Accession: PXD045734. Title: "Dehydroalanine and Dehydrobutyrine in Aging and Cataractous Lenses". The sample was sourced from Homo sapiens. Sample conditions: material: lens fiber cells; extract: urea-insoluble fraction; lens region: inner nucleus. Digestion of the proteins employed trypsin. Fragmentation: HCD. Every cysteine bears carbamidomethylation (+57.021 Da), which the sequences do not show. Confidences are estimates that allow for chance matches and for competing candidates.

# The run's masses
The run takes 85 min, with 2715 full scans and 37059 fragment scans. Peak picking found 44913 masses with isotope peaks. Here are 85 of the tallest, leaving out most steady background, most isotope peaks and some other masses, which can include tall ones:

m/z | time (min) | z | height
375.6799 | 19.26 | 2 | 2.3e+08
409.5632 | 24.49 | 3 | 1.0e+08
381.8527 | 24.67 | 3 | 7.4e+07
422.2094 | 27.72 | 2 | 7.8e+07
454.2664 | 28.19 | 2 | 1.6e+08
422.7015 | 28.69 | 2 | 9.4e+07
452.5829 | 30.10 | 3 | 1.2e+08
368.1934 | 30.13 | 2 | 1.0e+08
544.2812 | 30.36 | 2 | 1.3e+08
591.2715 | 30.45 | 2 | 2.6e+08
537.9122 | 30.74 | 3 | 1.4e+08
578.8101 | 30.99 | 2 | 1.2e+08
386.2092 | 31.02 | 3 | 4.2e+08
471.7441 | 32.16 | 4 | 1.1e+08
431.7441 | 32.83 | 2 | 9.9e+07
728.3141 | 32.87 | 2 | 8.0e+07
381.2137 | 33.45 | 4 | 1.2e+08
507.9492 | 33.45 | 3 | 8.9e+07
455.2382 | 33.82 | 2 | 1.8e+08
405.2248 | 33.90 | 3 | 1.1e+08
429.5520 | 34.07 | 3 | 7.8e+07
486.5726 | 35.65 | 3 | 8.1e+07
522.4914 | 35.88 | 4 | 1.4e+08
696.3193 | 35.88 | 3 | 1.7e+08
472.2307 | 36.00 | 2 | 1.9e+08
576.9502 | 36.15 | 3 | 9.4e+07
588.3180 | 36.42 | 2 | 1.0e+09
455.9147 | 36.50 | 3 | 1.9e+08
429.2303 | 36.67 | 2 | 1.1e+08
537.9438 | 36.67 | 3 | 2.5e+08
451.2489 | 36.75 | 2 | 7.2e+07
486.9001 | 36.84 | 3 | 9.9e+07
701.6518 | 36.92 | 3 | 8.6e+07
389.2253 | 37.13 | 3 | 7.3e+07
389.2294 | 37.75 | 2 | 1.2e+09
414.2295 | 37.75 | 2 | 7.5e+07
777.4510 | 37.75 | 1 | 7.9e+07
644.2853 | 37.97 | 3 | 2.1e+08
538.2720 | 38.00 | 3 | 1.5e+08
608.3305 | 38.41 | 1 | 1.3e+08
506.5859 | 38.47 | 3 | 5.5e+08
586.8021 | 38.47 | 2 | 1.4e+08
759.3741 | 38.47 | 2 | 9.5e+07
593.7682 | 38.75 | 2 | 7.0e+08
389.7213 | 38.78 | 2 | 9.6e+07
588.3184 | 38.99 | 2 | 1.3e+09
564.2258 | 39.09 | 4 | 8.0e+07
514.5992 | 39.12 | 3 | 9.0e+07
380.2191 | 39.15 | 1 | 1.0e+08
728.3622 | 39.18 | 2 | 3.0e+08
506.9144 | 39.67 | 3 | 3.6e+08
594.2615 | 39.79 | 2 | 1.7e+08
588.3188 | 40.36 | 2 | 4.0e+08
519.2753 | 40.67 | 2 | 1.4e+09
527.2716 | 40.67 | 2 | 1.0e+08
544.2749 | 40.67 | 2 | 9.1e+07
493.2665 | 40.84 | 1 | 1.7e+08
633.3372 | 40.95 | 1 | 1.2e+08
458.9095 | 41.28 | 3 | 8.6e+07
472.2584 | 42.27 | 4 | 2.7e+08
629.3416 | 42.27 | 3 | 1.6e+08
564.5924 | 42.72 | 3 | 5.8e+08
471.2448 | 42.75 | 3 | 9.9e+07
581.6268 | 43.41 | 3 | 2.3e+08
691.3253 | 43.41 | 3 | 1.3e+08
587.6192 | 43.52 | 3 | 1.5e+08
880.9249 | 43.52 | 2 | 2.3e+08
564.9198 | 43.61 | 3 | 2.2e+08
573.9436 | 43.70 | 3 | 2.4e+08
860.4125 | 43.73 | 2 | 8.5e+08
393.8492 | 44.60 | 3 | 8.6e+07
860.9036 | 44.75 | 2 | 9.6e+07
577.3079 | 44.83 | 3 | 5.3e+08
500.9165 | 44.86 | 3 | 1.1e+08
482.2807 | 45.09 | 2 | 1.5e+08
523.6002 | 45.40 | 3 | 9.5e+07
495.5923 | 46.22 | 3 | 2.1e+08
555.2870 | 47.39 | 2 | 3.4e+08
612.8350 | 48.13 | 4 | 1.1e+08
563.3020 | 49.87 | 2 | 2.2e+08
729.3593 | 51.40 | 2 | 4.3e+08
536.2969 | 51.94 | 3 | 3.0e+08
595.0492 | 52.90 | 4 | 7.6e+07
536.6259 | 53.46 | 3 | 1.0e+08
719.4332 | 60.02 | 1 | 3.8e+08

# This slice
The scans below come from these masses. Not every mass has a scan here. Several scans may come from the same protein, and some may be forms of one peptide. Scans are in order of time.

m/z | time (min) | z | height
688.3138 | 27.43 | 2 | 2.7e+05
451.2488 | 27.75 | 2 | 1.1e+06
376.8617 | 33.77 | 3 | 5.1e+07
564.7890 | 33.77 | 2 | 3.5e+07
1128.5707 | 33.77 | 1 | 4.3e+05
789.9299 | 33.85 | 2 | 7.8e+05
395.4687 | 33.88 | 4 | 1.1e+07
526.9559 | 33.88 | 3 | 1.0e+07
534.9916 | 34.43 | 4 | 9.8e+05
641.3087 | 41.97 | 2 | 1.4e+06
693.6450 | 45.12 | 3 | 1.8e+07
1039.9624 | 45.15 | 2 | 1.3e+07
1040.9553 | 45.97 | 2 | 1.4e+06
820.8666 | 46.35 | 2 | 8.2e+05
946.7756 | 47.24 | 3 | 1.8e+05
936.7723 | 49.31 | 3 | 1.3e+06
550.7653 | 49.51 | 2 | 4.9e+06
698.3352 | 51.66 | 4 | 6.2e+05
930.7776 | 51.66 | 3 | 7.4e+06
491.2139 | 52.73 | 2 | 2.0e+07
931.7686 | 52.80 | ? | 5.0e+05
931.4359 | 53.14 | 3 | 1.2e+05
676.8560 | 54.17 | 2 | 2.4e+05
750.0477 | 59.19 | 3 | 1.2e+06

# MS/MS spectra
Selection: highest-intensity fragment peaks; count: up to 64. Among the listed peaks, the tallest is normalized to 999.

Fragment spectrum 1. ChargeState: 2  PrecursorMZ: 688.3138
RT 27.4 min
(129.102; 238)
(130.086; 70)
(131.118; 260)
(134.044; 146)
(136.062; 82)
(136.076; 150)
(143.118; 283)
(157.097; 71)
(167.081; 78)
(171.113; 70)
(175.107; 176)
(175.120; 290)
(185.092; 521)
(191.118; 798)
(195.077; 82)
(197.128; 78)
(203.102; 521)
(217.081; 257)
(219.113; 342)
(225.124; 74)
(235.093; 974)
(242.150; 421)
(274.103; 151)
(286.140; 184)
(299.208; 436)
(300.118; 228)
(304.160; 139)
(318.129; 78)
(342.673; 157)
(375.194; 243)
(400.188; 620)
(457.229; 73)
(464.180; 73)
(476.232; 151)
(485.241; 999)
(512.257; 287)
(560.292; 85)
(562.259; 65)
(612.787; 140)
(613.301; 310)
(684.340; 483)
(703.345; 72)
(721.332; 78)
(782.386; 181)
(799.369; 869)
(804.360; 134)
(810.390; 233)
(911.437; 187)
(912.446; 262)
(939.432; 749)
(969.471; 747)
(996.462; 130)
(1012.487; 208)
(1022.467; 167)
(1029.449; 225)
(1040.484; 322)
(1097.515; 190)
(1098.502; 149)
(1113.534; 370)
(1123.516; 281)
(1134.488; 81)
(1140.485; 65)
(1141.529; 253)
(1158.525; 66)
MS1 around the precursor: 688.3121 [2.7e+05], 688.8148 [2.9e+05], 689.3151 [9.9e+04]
Best match: AFQGRSYETTTD 0.99
Peak labels: 134.044: y1, 136.076: immonium Y, 191.118: a2, 217.081: y2-H2O, 219.113: b2, 235.093: y2, 318.129: y3-H2O, 560.292: b5, 562.259: b10-H2O^2, 612.787: b11-H2O^2, 810.390: b7, 911.437: a8, 939.432: b8, 1012.487: a9, 1022.467: b9-H2O, 1029.449: y9, 1040.484: b9, 1113.534: a10, 1123.516: b10-H2O, 1140.485: y10-NH3, 1141.529: b10

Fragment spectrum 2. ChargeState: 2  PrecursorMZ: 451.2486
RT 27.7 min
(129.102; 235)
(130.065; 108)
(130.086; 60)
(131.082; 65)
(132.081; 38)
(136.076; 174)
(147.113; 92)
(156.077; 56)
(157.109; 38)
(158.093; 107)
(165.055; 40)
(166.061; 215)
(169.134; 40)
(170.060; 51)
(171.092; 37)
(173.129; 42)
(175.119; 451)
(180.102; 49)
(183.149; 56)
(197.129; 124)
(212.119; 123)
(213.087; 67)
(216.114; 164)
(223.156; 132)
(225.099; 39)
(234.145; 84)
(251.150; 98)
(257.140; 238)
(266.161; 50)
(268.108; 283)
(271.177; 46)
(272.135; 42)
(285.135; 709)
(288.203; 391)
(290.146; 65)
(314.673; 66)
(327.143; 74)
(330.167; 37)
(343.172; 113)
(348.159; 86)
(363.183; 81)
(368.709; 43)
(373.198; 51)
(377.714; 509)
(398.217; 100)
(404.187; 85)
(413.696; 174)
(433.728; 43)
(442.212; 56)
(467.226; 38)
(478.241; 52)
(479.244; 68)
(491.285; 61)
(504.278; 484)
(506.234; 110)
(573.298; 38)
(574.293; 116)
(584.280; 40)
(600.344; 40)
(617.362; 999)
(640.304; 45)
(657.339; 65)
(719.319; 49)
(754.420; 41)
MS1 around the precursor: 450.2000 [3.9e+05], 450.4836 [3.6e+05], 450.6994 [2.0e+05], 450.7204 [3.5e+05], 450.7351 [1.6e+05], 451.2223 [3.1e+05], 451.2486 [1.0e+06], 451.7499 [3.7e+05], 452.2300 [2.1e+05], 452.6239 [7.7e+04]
Best match: FHLSEIR 0.98
Peak labels: 157.109: y1-H2O, 158.093: y1-NH3, 175.119: y1, 223.156: internal HL-CO, 251.150: internal HL, 257.140: a2, 271.177: y2-NH3, 285.135: b2, 288.203: y2, 330.167: internal LSE, 368.709: y6-H2O^2, 377.714: y6^2, 398.217: b3, 467.226: internal HLSE, 504.278: y4, 617.362: y5, 754.420: y6

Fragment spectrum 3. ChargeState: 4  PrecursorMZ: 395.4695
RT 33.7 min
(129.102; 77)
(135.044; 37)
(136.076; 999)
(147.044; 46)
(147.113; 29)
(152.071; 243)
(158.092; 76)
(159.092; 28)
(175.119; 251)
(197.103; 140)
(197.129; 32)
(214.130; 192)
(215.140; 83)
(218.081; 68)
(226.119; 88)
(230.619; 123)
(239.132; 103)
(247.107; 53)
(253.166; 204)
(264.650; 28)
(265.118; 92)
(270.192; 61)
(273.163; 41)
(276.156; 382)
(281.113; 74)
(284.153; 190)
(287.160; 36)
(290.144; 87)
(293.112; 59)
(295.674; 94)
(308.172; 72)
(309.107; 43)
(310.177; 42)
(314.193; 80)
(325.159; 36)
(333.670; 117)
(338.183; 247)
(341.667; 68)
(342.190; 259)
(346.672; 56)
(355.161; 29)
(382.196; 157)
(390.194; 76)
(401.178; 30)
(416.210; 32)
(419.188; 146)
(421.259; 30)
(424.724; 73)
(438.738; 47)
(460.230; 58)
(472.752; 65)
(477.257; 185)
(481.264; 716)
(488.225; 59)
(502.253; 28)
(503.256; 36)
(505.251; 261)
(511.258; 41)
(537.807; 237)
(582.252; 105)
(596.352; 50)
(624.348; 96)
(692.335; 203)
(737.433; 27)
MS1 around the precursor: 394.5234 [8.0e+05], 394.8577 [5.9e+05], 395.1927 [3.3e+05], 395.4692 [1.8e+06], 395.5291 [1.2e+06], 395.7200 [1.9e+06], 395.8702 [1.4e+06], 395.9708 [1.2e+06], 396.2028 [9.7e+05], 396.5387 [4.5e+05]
Best match: GRQYLLRPQEYR 0.99
Peak labels: 136.076: immonium Y, 158.092: y1-NH3, 175.119: y1, 197.103: b2-NH3, 214.130: b2, 226.119: internal PQ, 265.118: internal EY-CO, 270.192: internal LR, 293.112: internal EY, 314.193: a3, 325.159: b3-NH3, 338.183: y2, 342.190: b3, 346.672: y5^2, 355.161: internal PQE, 416.210: y6-NH3^2, 424.724: y6^2, 472.752: y7-NH3^2, 477.257: a4, 481.264: y7^2, 488.225: b4-NH3, 505.251: b4, 537.807: y8^2, 692.335: y5

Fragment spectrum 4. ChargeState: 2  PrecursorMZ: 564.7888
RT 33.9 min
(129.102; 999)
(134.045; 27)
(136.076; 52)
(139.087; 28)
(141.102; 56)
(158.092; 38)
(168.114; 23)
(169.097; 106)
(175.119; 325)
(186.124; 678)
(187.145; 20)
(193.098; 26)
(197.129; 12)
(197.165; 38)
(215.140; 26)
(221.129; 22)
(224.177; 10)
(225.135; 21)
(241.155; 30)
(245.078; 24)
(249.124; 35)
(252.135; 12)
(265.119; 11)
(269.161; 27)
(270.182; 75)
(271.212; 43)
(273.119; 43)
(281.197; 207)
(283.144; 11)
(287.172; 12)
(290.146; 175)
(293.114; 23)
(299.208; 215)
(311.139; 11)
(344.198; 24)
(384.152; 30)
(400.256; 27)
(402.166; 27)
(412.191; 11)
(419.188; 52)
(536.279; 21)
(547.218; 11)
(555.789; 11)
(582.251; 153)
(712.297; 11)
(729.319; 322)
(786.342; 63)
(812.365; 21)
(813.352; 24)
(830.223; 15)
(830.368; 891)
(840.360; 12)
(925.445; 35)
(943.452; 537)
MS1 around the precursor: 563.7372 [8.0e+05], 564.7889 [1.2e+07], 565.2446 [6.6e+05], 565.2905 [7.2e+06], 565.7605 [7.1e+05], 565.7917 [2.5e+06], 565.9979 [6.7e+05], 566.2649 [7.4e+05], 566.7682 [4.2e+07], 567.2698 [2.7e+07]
Best match: GKITFYEDR 0.99
Peak labels: 136.076: immonium Y, 158.092: y1-NH3, 168.114: b2-H2O, 169.097: b2-NH3, 175.119: y1, 186.124: b2, 187.145: internal IT-CO, 197.129: internal IT-H2O, 215.140: internal IT, 221.129: internal TF-CO, 245.078: internal ED, 249.124: internal TF, 265.119: internal YE-CO, 271.212: a3, 273.119: y2-NH3, 281.197: b3-H2O, 283.144: internal FY-CO, 290.146: y2, 293.114: internal YE, 299.208: b3, 311.139: internal FY, 400.256: b4, 402.166: y3-NH3, 419.188: y3, 536.279: y8^2, 582.251: y4, 712.297: y5-NH3, 729.319: y5, 830.368: y6, 925.445: y7-H2O, 943.452: y7

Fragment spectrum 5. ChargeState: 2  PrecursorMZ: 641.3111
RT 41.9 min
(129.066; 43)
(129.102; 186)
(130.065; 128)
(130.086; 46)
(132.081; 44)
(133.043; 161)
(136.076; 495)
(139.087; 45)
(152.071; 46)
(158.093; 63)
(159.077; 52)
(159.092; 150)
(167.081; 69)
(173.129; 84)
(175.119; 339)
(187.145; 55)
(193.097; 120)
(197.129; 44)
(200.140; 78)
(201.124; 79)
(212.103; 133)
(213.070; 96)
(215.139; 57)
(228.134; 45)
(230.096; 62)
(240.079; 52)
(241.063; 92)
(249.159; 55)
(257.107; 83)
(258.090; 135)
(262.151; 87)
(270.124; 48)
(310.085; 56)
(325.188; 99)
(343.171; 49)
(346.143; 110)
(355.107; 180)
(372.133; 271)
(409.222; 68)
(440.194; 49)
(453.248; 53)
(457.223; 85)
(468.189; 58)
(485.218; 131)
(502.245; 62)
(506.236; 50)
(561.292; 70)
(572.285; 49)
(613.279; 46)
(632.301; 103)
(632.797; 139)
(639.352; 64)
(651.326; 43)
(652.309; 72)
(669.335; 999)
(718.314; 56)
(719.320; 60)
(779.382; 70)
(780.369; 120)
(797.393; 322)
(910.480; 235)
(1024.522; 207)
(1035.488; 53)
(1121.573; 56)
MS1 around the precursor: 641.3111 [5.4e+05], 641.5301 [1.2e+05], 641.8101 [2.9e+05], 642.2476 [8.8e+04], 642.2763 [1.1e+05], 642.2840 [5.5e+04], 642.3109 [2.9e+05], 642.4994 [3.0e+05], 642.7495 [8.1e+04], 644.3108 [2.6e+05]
Best match: CPNLQPYFSR 0.99
Peak labels: 133.043: a1, 136.076: immonium Y, 158.093: y1-NH3, 175.119: y1, 200.140: internal NL-CO, 212.103: internal PN, 228.134: internal NL, 230.096: a2, 240.079: b2-H2O, 258.090: b2, 262.151: y2, 325.188: internal PNL, 355.107: b3-NH3, 372.133: b3, 409.222: y3, 453.248: internal PNLQ, 457.223: a4, 468.189: b4-NH3, 485.218: b4, 561.292: y9^2, 572.285: y4, 613.279: b5, 632.301: precursor-H2O^2, 632.797: precursor-NH3^2, 651.326: y5-H2O, 652.309: y5-NH3, 669.335: y5, 779.382: y6-H2O, 780.369: y6-NH3, 797.393: y6, 910.480: y7, 1024.522: y8, 1121.573: y9

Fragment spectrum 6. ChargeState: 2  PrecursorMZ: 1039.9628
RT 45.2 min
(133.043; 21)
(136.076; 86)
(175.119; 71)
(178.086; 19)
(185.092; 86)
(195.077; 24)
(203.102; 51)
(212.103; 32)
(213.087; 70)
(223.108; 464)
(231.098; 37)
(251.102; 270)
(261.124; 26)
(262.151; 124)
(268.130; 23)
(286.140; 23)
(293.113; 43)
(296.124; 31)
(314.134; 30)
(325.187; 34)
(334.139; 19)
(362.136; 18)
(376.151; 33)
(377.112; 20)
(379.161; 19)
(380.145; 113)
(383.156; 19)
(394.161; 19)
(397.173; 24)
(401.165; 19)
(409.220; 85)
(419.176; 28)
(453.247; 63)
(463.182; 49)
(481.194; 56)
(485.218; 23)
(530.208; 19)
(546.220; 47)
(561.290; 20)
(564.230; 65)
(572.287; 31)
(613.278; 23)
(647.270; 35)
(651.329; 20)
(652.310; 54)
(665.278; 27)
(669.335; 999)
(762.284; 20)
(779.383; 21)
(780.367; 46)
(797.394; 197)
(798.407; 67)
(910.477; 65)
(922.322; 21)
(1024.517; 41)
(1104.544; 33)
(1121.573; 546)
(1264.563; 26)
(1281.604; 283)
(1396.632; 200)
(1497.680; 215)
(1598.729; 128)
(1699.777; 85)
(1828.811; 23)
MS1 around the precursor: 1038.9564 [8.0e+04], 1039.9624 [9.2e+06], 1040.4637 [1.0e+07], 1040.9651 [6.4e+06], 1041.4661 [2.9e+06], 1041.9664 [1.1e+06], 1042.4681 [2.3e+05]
Relative to scan 5, this peptide measures about 797.30 Da heavier. Shared peaks include that scan's y3, y4, y5, y6, y7, y8, y9 and y9^2.
Best match: SYETTTDCPNLQPYFSR 0.99
Peak labels: 133.043: immonium C(cam), 136.076: immonium Y, 175.119: y1, 185.092: internal TT-H2O, 203.102: internal TT, 212.103: internal PN, 213.087: internal ET-H2O, 223.108: a2, 231.098: internal ET, 251.102: b2, 261.124: internal PY, 262.151: y2, 293.113: internal YE, 325.187: internal PNL, 362.136: b3-H2O, 376.151: internal YET-H2O, 377.112: internal TDC, 380.145: b3, 394.161: internal YET, 409.220: y3, 419.176: internal TTTD, 453.247: internal PNLQ, 463.182: b4-H2O, 481.194: b4, 485.218: internal CPNL, 561.290: y9^2, 564.230: b5-H2O, 572.287: y4, 651.329: y5-H2O, 652.310: y5-NH3, 665.278: b6-H2O, 669.335: y5, 779.383: y6-H2O, 780.367: y6-NH3, 797.394: y6, 910.477: y7, 1024.517: y8, 1104.544: y9-NH3, 1121.573: y9, 1281.604: y10, 1396.632: y11, 1497.680: y12, 1598.729: y13, 1699.777: y14, 1828.811: y15

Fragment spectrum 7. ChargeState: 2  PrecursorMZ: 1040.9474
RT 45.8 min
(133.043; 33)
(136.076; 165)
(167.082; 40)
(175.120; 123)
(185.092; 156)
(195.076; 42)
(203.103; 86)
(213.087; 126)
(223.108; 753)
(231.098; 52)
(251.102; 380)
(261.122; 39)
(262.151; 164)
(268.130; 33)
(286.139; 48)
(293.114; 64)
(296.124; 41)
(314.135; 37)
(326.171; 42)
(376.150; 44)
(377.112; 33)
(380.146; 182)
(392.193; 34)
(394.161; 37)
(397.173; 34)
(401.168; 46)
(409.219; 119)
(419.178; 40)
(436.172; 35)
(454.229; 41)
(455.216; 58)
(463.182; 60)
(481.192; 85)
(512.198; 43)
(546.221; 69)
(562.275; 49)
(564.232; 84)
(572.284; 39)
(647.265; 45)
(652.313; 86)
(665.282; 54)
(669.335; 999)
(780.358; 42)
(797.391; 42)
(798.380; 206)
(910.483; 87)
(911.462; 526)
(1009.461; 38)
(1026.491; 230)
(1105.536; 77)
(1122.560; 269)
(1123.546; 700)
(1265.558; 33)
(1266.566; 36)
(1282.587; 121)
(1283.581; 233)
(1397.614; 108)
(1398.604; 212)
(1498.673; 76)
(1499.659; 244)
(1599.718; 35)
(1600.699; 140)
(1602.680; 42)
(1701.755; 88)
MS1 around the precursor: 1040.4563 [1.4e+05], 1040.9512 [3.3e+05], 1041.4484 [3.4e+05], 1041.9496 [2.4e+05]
Relative to scan 6, the neutral mass is about 1.97 Da heavier. The peaks in common include that scan's b2, b3, b4, y1, y2, y3, y4 and y5. Shifted by that mass, divided by the ion's charge: scan 6's y8 to 1026.491, y9 to 1123.546, y9^2 to 562.275, y10 to 1283.581, y11 to 1398.604.
Best match: SYETTTDCPN[+0.9840]LQ[+0.9840]PYFSR 0.99
Peak labels: 133.043: immonium C(cam), 136.076: immonium Y, 175.120: y1, 185.092: internal PN[+0.9840]-CO, 203.103: internal TT, 213.087: internal PN[+0.9840], 223.108: a2, 231.098: internal ET, 251.102: b2, 261.122: internal PY, 262.151: y2, 293.114: internal YE, 326.171: internal PN[+0.9840]L, 376.150: internal YET-H2O, 377.112: internal TDC, 380.146: b3, 392.193: y3-NH3, 394.161: internal YET, 409.219: y3, 419.178: internal TTTD, 455.216: internal PN[+0.9840]LQ[+0.9840], 463.182: b4-H2O, 481.192: b4, 562.275: y9^2, 564.232: b5-H2O, 572.284: y4, 652.313: y5-NH3, 665.282: b6-H2O, 669.335: y5, 798.380: y6, 911.462: y7, 1009.461: y8-NH3, 1026.491: y8, 1105.536: y9-H2O, 1123.546: y9, 1265.558: y10-H2O, 1266.566: y10-H2O 13C, 1283.581: y10, 1398.604: y11, 1499.659: y12, 1600.699: y13, 1701.755: y14

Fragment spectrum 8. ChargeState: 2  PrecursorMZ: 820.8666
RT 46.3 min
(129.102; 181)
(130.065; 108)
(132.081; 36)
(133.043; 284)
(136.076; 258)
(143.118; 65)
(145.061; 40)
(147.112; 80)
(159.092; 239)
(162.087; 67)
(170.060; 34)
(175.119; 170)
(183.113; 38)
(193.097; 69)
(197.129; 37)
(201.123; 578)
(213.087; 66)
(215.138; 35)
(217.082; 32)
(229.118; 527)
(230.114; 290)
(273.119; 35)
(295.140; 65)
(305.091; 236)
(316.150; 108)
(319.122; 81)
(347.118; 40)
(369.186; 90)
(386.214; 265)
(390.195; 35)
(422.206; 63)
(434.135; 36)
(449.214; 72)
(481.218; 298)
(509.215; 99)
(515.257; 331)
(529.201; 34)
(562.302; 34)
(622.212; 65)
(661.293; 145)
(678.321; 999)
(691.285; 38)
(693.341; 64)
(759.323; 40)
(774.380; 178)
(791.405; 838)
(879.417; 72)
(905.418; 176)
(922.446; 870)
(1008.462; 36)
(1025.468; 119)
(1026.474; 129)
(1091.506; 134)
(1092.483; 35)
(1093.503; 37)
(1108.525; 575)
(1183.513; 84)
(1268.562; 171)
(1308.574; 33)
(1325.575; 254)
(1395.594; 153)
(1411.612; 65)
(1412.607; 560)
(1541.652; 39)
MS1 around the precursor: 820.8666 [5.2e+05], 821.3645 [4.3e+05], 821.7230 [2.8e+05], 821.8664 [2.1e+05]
Best match: VESGCWMLYERPN 0.50; or VESGCWMIYERPN 0.50
Peak labels under the best match: 133.043: immonium C(cam), 136.076: immonium Y, 145.061: internal SG, 159.092: immonium W, 201.123: a2, 213.087: y2-NH3, 217.082: internal ES, 229.118: b2, 230.114: y2, 305.091: internal SGC, 316.150: b3, 319.122: internal CW-CO, 347.118: internal CW, 369.186: y3-NH3, 386.214: y3, 434.135: internal ESGC, 449.214: internal YER, 515.257: y4, 562.302: internal LYER, 661.293: y5-NH3, 678.321: y5, 774.380: y6-NH3, 791.405: y6, 905.418: y7-NH3, 922.446: y7, 1091.506: y8-NH3, 1108.525: y8, 1268.562: y9, 1325.575: y10, 1395.594: y11-NH3, 1411.612: b11, 1412.607: y11, 1541.652: y12

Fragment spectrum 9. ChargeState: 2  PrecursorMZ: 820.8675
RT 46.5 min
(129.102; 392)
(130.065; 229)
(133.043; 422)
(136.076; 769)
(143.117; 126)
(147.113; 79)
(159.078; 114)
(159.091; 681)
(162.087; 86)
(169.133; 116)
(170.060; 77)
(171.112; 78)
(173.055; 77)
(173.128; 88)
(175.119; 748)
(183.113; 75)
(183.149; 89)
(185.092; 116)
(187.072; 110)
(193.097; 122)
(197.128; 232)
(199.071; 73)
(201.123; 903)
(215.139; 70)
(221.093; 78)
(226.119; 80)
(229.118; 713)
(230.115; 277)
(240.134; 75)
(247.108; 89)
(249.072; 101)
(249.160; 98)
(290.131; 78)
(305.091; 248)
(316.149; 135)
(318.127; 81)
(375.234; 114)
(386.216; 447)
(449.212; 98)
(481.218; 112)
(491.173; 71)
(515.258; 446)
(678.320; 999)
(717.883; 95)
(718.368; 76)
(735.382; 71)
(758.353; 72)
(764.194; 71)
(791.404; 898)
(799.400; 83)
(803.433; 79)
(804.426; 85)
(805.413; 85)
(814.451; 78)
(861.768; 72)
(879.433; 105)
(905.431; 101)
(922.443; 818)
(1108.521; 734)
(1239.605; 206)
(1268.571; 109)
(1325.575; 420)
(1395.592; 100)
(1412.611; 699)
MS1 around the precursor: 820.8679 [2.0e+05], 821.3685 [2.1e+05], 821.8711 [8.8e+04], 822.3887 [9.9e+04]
Best match: VESGCWMLYERPN 0.50; or VESGCWMIYERPN 0.50
Peak labels under the best match: 133.043: immonium C(cam), 136.076: immonium Y, 159.091: immonium W, 201.123: a2, 229.118: b2, 230.115: y2, 290.131: internal WM-CO, 305.091: internal SGC, 316.149: b3, 318.127: internal WM, 386.216: y3, 449.212: internal YER, 491.173: internal SGCW, 515.258: y4, 678.320: y5, 791.404: y6, 905.431: y7-NH3, 922.443: y7, 1108.521: y8, 1268.571: y9, 1325.575: y10, 1395.592: y11-NH3, 1412.611: y11

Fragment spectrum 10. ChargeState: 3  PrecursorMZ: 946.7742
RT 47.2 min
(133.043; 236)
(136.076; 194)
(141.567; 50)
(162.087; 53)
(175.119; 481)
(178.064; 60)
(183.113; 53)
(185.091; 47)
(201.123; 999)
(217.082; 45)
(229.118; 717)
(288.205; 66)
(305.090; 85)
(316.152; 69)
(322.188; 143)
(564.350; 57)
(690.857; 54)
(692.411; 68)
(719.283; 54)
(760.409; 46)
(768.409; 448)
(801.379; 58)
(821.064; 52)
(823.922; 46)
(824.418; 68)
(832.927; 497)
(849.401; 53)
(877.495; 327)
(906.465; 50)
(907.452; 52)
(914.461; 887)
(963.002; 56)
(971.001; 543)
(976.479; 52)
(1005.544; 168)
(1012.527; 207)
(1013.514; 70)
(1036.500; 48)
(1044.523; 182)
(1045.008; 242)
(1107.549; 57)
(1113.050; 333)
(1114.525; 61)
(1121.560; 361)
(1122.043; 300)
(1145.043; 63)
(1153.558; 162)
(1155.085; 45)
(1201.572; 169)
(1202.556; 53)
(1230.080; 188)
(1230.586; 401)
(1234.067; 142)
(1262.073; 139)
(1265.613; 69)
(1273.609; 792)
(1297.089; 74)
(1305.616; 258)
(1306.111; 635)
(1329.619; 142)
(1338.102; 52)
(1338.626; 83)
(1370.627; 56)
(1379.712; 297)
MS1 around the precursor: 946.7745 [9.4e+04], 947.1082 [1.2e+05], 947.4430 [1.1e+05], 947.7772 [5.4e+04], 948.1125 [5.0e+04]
Best match: VESGCW[+31.9898]M[+15.9949]LYERPNYQGQQYLLR 0.90
Peak labels: 133.043: immonium C(cam), 136.076: immonium Y, 175.119: y1, 201.123: a2, 217.082: internal ES, 229.118: b2, 288.205: y2, 305.090: internal SGC, 316.152: b3, 564.350: y4, 692.411: y5, 768.409: y12^2, 823.922: y13-H2O^2, 824.418: y13-NH3^2, 832.927: y13^2, 877.495: y7, 914.461: y14^2, 971.001: y15^2, 1005.544: y8, 1012.527: y16-CH4SO^2, 1044.523: y16^2, 1121.560: y17-CH4SO^2, 1145.043: y17-NH3^2, 1153.558: y17^2, 1230.080: y19-CH4SO^2, 1230.586: y19-CH4SO^2 13C, 1262.073: y19^2, 1265.613: y10-NH3, 1297.089: y20-NH3^2, 1305.616: y20^2, 1306.111: y20^2 13C, 1379.712: y11

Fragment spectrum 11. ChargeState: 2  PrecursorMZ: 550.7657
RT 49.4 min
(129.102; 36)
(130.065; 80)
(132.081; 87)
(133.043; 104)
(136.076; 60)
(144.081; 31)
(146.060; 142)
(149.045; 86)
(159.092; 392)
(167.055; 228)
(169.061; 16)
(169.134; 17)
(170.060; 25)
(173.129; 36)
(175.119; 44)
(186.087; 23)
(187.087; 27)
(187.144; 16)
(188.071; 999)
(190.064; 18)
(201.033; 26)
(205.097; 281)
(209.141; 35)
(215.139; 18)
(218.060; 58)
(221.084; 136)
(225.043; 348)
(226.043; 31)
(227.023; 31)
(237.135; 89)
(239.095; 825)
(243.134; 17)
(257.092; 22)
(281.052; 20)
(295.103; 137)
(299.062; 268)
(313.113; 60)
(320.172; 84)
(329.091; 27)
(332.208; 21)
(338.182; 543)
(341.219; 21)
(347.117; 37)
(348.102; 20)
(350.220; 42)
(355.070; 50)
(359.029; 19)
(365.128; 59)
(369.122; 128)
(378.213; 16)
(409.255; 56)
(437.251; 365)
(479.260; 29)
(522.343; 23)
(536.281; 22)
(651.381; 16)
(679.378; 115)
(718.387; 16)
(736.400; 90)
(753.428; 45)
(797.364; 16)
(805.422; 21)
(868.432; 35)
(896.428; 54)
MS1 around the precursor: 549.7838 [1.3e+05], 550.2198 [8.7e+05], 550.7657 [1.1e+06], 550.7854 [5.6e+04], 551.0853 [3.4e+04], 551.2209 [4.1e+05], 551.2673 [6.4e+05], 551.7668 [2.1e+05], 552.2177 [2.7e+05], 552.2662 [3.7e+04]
Best match: SLHVLEGCW 0.99
Peak labels: 133.043: immonium C(cam), 159.092: immonium W, 173.129: a2, 187.087: y1-H2O, 205.097: y1, 320.172: b3-H2O, 338.182: b3, 347.117: y2-H2O, 350.220: internal LHV, 365.128: y2, 409.255: a4, 437.251: b4, 479.260: internal HVLE, 651.381: a6, 679.378: b6, 718.387: b7-H2O, 736.400: b7, 868.432: a8, 896.428: b8

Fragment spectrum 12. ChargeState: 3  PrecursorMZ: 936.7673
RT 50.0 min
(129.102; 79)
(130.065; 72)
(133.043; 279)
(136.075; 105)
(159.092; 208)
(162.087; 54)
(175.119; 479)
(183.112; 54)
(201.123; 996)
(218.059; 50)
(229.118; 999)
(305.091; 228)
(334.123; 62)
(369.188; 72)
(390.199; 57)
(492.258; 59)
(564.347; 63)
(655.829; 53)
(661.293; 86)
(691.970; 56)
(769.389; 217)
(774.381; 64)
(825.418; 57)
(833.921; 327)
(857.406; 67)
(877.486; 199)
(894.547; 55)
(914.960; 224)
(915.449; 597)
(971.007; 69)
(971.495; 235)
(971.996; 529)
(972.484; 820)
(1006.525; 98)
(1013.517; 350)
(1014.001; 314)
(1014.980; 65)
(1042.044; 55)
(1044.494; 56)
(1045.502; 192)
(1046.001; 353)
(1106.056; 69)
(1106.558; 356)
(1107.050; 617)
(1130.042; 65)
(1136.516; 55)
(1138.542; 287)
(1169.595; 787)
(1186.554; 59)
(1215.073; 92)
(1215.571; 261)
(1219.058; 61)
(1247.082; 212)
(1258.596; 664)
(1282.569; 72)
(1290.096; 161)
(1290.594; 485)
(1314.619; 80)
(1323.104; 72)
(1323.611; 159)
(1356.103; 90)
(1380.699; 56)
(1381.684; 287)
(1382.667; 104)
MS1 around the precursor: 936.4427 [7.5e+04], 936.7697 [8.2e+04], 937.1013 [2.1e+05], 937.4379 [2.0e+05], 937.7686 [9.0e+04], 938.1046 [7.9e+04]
Against scan 10, the neutral mass is about 30.02 Da lighter. Recurring here: that scan's b2, y1, y4 and y7. Moved by the same mass, divided by the ion's charge: that scan's y17^2 to 1138.542, y19^2 to 1247.082, y20^2 to 1290.594.
Best match: VESGCWM[+15.9949]LYERPN[+0.9840]YQ[+0.9840]GQQYLLR 0.95
Peak labels: 133.043: immonium C(cam), 136.075: immonium Y, 159.092: immonium W, 175.119: y1, 201.123: a2, 218.059: internal GC, 229.118: b2, 305.091: internal SGC, 334.123: internal WM[+15.9949], 369.188: internal RPN[+0.9840], 564.347: y4, 769.389: y12^2, 833.921: y13^2, 877.486: y7, 915.449: y14^2, 971.996: y15^2, 1006.525: y8, 1045.502: y16^2, 1046.001: y16^2 13C, 1130.042: y17-NH3^2, 1138.542: y17^2, 1169.595: y9, 1215.073: y19-CH4SO^2, 1215.571: y19-CH4SO^2 13C, 1247.082: y19^2, 1290.594: y20^2, 1381.684: y11

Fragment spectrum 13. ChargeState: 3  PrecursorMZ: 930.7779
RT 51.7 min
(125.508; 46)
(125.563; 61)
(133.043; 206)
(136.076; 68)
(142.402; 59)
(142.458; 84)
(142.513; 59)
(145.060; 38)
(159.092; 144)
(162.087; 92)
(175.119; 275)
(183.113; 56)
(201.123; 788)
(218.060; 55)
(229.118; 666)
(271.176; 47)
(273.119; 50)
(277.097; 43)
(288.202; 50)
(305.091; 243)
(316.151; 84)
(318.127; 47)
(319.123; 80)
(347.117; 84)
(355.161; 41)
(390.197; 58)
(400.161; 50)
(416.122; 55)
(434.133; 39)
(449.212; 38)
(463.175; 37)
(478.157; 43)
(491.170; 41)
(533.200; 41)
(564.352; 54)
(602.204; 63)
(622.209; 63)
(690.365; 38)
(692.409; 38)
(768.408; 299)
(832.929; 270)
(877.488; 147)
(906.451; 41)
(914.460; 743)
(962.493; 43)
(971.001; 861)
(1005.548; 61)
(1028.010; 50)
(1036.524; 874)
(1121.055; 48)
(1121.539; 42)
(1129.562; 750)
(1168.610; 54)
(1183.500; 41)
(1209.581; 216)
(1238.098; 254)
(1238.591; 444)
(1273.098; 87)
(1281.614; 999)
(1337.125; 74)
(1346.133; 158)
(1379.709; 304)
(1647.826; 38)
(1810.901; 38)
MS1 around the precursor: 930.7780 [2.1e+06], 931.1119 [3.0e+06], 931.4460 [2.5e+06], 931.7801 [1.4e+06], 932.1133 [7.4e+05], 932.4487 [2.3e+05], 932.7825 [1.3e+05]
Compared with scan 12, the neutral mass is about 17.97 Da lighter. Shared peaks include scan 12's b2, y1, y4 and y7. Moved by the same mass, divided by the ion's charge: scan 12's y16^2 to 1036.524, y17^2 to 1129.562, y19^2 to 1238.098, y20^2 to 1281.614.
Best match: VESGCWMLYERPNYQGQQYLLR 0.99
Peak labels: 133.043: immonium C(cam), 136.076: immonium Y, 145.060: internal SG, 159.092: immonium W, 175.119: y1, 201.123: a2, 218.060: internal GC, 229.118: b2, 271.176: y2-NH3, 288.202: y2, 305.091: internal SGC, 316.151: b3, 318.127: internal WM, 319.123: internal CW-CO, 347.117: internal CW, 355.161: b4-H2O, 434.133: internal ESGC, 449.212: internal YER, 478.157: internal CWM, 491.170: internal SGCW, 533.200: b5, 564.352: y4, 692.409: y5, 768.408: y12^2, 832.929: y13^2, 877.488: y7, 914.460: y14^2, 962.493: y15-NH3^2, 971.001: y15^2, 1005.548: y8, 1028.010: y16-NH3^2, 1036.524: y16^2, 1121.055: y17-NH3^2, 1129.562: y17^2, 1168.610: y9, 1209.581: y18^2, 1238.098: y19^2, 1238.591: y19^2 13C, 1273.098: y20-NH3^2, 1281.614: y20^2, 1337.125: y21-H2O^2, 1346.133: y21^2, 1379.709: y11, 1647.826: y13-NH3, 1810.901: y14-NH3

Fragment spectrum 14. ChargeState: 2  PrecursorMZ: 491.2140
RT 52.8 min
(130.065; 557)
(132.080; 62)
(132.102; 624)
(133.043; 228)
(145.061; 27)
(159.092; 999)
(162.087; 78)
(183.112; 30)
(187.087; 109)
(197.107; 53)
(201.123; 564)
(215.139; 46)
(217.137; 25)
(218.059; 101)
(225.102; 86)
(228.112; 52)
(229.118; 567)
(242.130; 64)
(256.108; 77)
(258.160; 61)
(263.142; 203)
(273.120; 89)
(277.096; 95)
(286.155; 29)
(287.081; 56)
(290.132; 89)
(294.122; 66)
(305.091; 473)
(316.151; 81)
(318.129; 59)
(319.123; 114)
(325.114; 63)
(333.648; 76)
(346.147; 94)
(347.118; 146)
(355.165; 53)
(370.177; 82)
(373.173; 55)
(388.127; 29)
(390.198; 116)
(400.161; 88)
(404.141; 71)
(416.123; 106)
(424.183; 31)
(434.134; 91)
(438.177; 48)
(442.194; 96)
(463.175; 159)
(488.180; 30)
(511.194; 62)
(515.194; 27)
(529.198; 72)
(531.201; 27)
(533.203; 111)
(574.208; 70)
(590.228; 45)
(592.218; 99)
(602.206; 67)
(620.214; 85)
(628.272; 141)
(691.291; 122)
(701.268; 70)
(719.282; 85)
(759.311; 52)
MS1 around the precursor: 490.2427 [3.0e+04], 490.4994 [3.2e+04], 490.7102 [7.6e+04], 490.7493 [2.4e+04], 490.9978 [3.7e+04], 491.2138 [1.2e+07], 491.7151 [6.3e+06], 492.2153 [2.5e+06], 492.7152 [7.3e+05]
Best match: VESGCWML 0.50; or VESGCWMI 0.50
Peak labels under the best match: 132.102: y1, 133.043: immonium C(cam), 145.061: internal SG, 159.092: immonium W, 201.123: a2, 218.059: internal GC, 229.118: b2, 263.142: y2, 287.081: internal SGC-H2O, 290.132: internal WM-CO, 305.091: internal SGC, 316.151: b3, 318.129: internal WM, 319.123: internal CW-CO, 347.118: internal CW, 355.165: b4-H2O, 373.173: b4, 404.141: internal GCW, 434.134: internal ESGC, 515.194: b5-H2O, 533.203: b5, 691.291: a6, 701.268: b6-H2O, 719.282: b6

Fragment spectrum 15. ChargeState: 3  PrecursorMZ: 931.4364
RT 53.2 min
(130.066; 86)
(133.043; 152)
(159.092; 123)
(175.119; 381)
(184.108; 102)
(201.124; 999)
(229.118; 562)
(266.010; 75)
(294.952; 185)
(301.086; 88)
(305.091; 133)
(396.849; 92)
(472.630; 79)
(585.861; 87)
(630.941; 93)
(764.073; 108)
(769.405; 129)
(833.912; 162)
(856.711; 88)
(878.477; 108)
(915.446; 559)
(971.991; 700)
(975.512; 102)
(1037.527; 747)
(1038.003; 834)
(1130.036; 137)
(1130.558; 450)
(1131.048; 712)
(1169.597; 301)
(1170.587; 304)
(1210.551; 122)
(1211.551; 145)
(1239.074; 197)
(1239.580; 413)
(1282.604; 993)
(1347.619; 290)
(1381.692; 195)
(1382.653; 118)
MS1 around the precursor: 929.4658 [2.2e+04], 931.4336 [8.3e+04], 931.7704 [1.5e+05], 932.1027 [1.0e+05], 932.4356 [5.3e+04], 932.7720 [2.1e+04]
Best match: VESGCWMLYERPN[+0.9840]YQGQ[+0.9840]QYLLR 0.30; or VESGCWMLYERPN[+0.9840]YQGQQ[+0.9840]YLLR 0.30; or VESGCWMLYERPNYQ[+0.9840]GQ[+0.9840]QYLLR 0.15; or VESGCWMLYERPNYQ[+0.9840]GQQ[+0.9840]YLLR 0.15
Peak labels under the best match: 133.043: immonium C(cam), 159.092: immonium W, 175.119: y1, 201.124: a2, 229.118: b2, 305.091: internal SGC, 769.405: y12^2, 833.912: y13^2, 878.477: y7, 915.446: y14^2, 971.991: y15^2, 1037.527: y16^2, 1130.558: y17^2, 1169.597: y9, 1210.551: y18^2, 1239.074: y19^2, 1239.580: y19^2 13C, 1282.604: y20^2, 1381.692: y11

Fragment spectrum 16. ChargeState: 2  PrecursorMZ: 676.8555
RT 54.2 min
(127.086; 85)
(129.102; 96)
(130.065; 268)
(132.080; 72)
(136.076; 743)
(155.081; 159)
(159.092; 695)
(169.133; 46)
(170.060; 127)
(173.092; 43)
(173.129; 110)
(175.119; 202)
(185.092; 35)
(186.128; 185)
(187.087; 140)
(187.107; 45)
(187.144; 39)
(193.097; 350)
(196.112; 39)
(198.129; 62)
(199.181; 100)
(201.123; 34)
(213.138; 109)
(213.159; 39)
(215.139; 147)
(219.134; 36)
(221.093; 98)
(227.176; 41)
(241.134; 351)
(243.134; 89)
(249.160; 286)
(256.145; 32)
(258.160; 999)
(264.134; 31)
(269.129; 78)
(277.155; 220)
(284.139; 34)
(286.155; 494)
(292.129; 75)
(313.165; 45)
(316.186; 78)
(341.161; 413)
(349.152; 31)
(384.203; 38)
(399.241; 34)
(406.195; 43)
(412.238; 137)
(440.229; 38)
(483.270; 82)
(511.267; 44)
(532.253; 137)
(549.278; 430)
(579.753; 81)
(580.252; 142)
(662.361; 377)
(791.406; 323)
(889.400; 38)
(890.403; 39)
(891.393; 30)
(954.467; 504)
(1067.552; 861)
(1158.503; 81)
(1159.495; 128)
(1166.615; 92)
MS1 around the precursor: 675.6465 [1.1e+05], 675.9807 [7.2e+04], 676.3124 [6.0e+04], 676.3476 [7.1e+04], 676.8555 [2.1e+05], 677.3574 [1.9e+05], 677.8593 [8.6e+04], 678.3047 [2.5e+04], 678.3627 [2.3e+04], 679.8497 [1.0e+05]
Best match: WVLYELPNYR 0.99
Peak labels: 136.076: immonium Y, 159.092: immonium W, 175.119: y1, 213.159: internal VL, 215.139: internal EL-CO, 243.134: internal EL, 249.160: internal LY-CO, 258.160: a2, 277.155: internal LY, 286.155: b2, 399.241: b3, 406.195: internal LYE, 532.253: y4-NH3, 549.278: y4, 662.361: y5, 791.406: y6, 954.467: y7, 1067.552: y8, 1166.615: y9

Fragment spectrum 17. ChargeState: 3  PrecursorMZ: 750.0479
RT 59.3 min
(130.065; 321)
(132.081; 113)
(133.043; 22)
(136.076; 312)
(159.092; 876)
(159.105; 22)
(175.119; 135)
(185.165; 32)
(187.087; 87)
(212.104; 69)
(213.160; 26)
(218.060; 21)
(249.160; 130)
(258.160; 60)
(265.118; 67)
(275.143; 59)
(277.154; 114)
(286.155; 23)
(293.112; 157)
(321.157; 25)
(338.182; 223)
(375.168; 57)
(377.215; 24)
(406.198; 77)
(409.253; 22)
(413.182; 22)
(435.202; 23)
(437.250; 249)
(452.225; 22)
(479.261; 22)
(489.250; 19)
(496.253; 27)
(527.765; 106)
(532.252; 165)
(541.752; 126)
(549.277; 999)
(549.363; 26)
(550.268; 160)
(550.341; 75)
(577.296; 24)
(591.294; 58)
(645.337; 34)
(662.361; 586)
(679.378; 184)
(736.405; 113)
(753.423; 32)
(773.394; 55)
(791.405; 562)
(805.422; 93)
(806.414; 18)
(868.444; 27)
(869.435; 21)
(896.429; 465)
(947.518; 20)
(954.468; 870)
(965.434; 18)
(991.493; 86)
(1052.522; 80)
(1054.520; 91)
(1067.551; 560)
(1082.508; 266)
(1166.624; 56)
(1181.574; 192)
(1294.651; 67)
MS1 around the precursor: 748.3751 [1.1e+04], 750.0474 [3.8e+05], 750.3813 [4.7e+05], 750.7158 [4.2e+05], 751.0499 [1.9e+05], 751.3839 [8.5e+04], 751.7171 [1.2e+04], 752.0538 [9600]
Against scan 16, the neutral mass is about 895.43 Da heavier. The peaks in common include scan 16's y1, y4, y5, y6, y7, y8 and y9. Moved by the same mass: scan 16's b2 to 1181.574 (b10 here), b3 to 1294.651 (b11 here).
Best match: SLHVLEGCWVLYELPNYR 0.99
Peak labels: 133.043: immonium C(cam), 136.076: immonium Y, 159.092: immonium W, 175.119: y1, 185.165: internal VL-CO, 212.104: internal PN, 213.160: internal VL, 218.060: internal GC, 249.160: internal LY-CO, 258.160: internal WV-CO, 265.118: internal YE-CO, 275.143: y4^2, 277.154: internal LY, 286.155: internal WV, 293.112: internal YE, 321.157: y2-NH3, 338.182: b3, 375.168: internal PNY, 406.198: internal LYE, 409.253: a4, 435.202: y3-NH3, 437.250: b4, 452.225: y3, 479.261: internal HVLE, 532.252: y4-NH3, 541.752: b9^2, 549.277: y4, 591.294: b10^2, 645.337: y5-NH3, 662.361: y5, 679.378: b6, 736.405: b7, 773.394: y6-H2O, 791.405: y6, 896.429: b8, 954.468: y7, 1054.520: a9, 1067.551: y8, 1082.508: b9, 1166.624: y9, 1181.574: b10, 1294.651: b11

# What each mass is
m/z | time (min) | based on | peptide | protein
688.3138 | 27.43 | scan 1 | AFQGRSYETTTD | CRYGC
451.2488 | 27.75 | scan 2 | FHLSEIR | CRYGC
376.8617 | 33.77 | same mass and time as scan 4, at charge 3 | GKITFYEDR | CRYGC (or a close relative)
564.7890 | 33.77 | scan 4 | GKITFYEDR | CRYGC (or a close relative)
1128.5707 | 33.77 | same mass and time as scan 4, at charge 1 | GKITFYEDR | CRYGC (or a close relative)
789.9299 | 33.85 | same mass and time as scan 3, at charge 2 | GRQYLLRPQEYR | CRYGC
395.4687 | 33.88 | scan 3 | GRQYLLRPQEYR | CRYGC
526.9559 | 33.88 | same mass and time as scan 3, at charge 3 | GRQYLLRPQEYR | CRYGC
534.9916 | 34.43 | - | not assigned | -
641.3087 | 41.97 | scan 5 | CPNLQPYFSR | CRYGC (or a close relative)
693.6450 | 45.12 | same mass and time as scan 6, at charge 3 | SYETTTDCPNLQPYFSR | CRYGC
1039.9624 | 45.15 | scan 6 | SYETTTDCPNLQPYFSR | CRYGC
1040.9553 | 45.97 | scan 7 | SYETTTDCPN[+0.9840]LQ[+0.9840]PYFSR | CRYGC
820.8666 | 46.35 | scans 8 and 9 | VESGCWMLYERPN (I or L uncertain) | CRYGC (or a close relative)
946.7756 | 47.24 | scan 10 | VESGCW[+31.9898]M[+15.9949]LYERPNYQGQQYLLR | CRYGC
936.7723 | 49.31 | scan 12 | VESGCWM[+15.9949]LYERPN[+0.9840]YQ[+0.9840]GQQYLLR | CRYGC
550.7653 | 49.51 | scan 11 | SLHVLEGCW | CRYGC (or a close relative)
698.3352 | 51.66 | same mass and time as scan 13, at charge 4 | VESGCWMLYERPNYQGQQYLLR | CRYGC
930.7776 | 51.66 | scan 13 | VESGCWMLYERPNYQGQQYLLR | CRYGC
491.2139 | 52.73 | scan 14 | VESGCWML (I or L uncertain) | CRYGC (or a close relative)
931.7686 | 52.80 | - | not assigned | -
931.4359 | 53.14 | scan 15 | VESGCWMLYERPN[+0.9840]YQGQ[+0.9840]QYLLR (site uncertain) | CRYGC
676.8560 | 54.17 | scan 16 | WVLYELPNYR | CRYGC
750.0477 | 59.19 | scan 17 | SLHVLEGCWVLYELPNYR | CRYGC

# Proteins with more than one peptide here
- Scans 1, 2, 3, 4, 5, 6, 7, 8, 9, 10, 11, 12, 13, 14, 15, 16 and 17: 12 peptides of Gamma-crystallin C (CRYGC, P07315). These scans cover residues 2-32, 38-59 and 116-152 of its 174 residues. 5 of the peptides could also come from a close relative.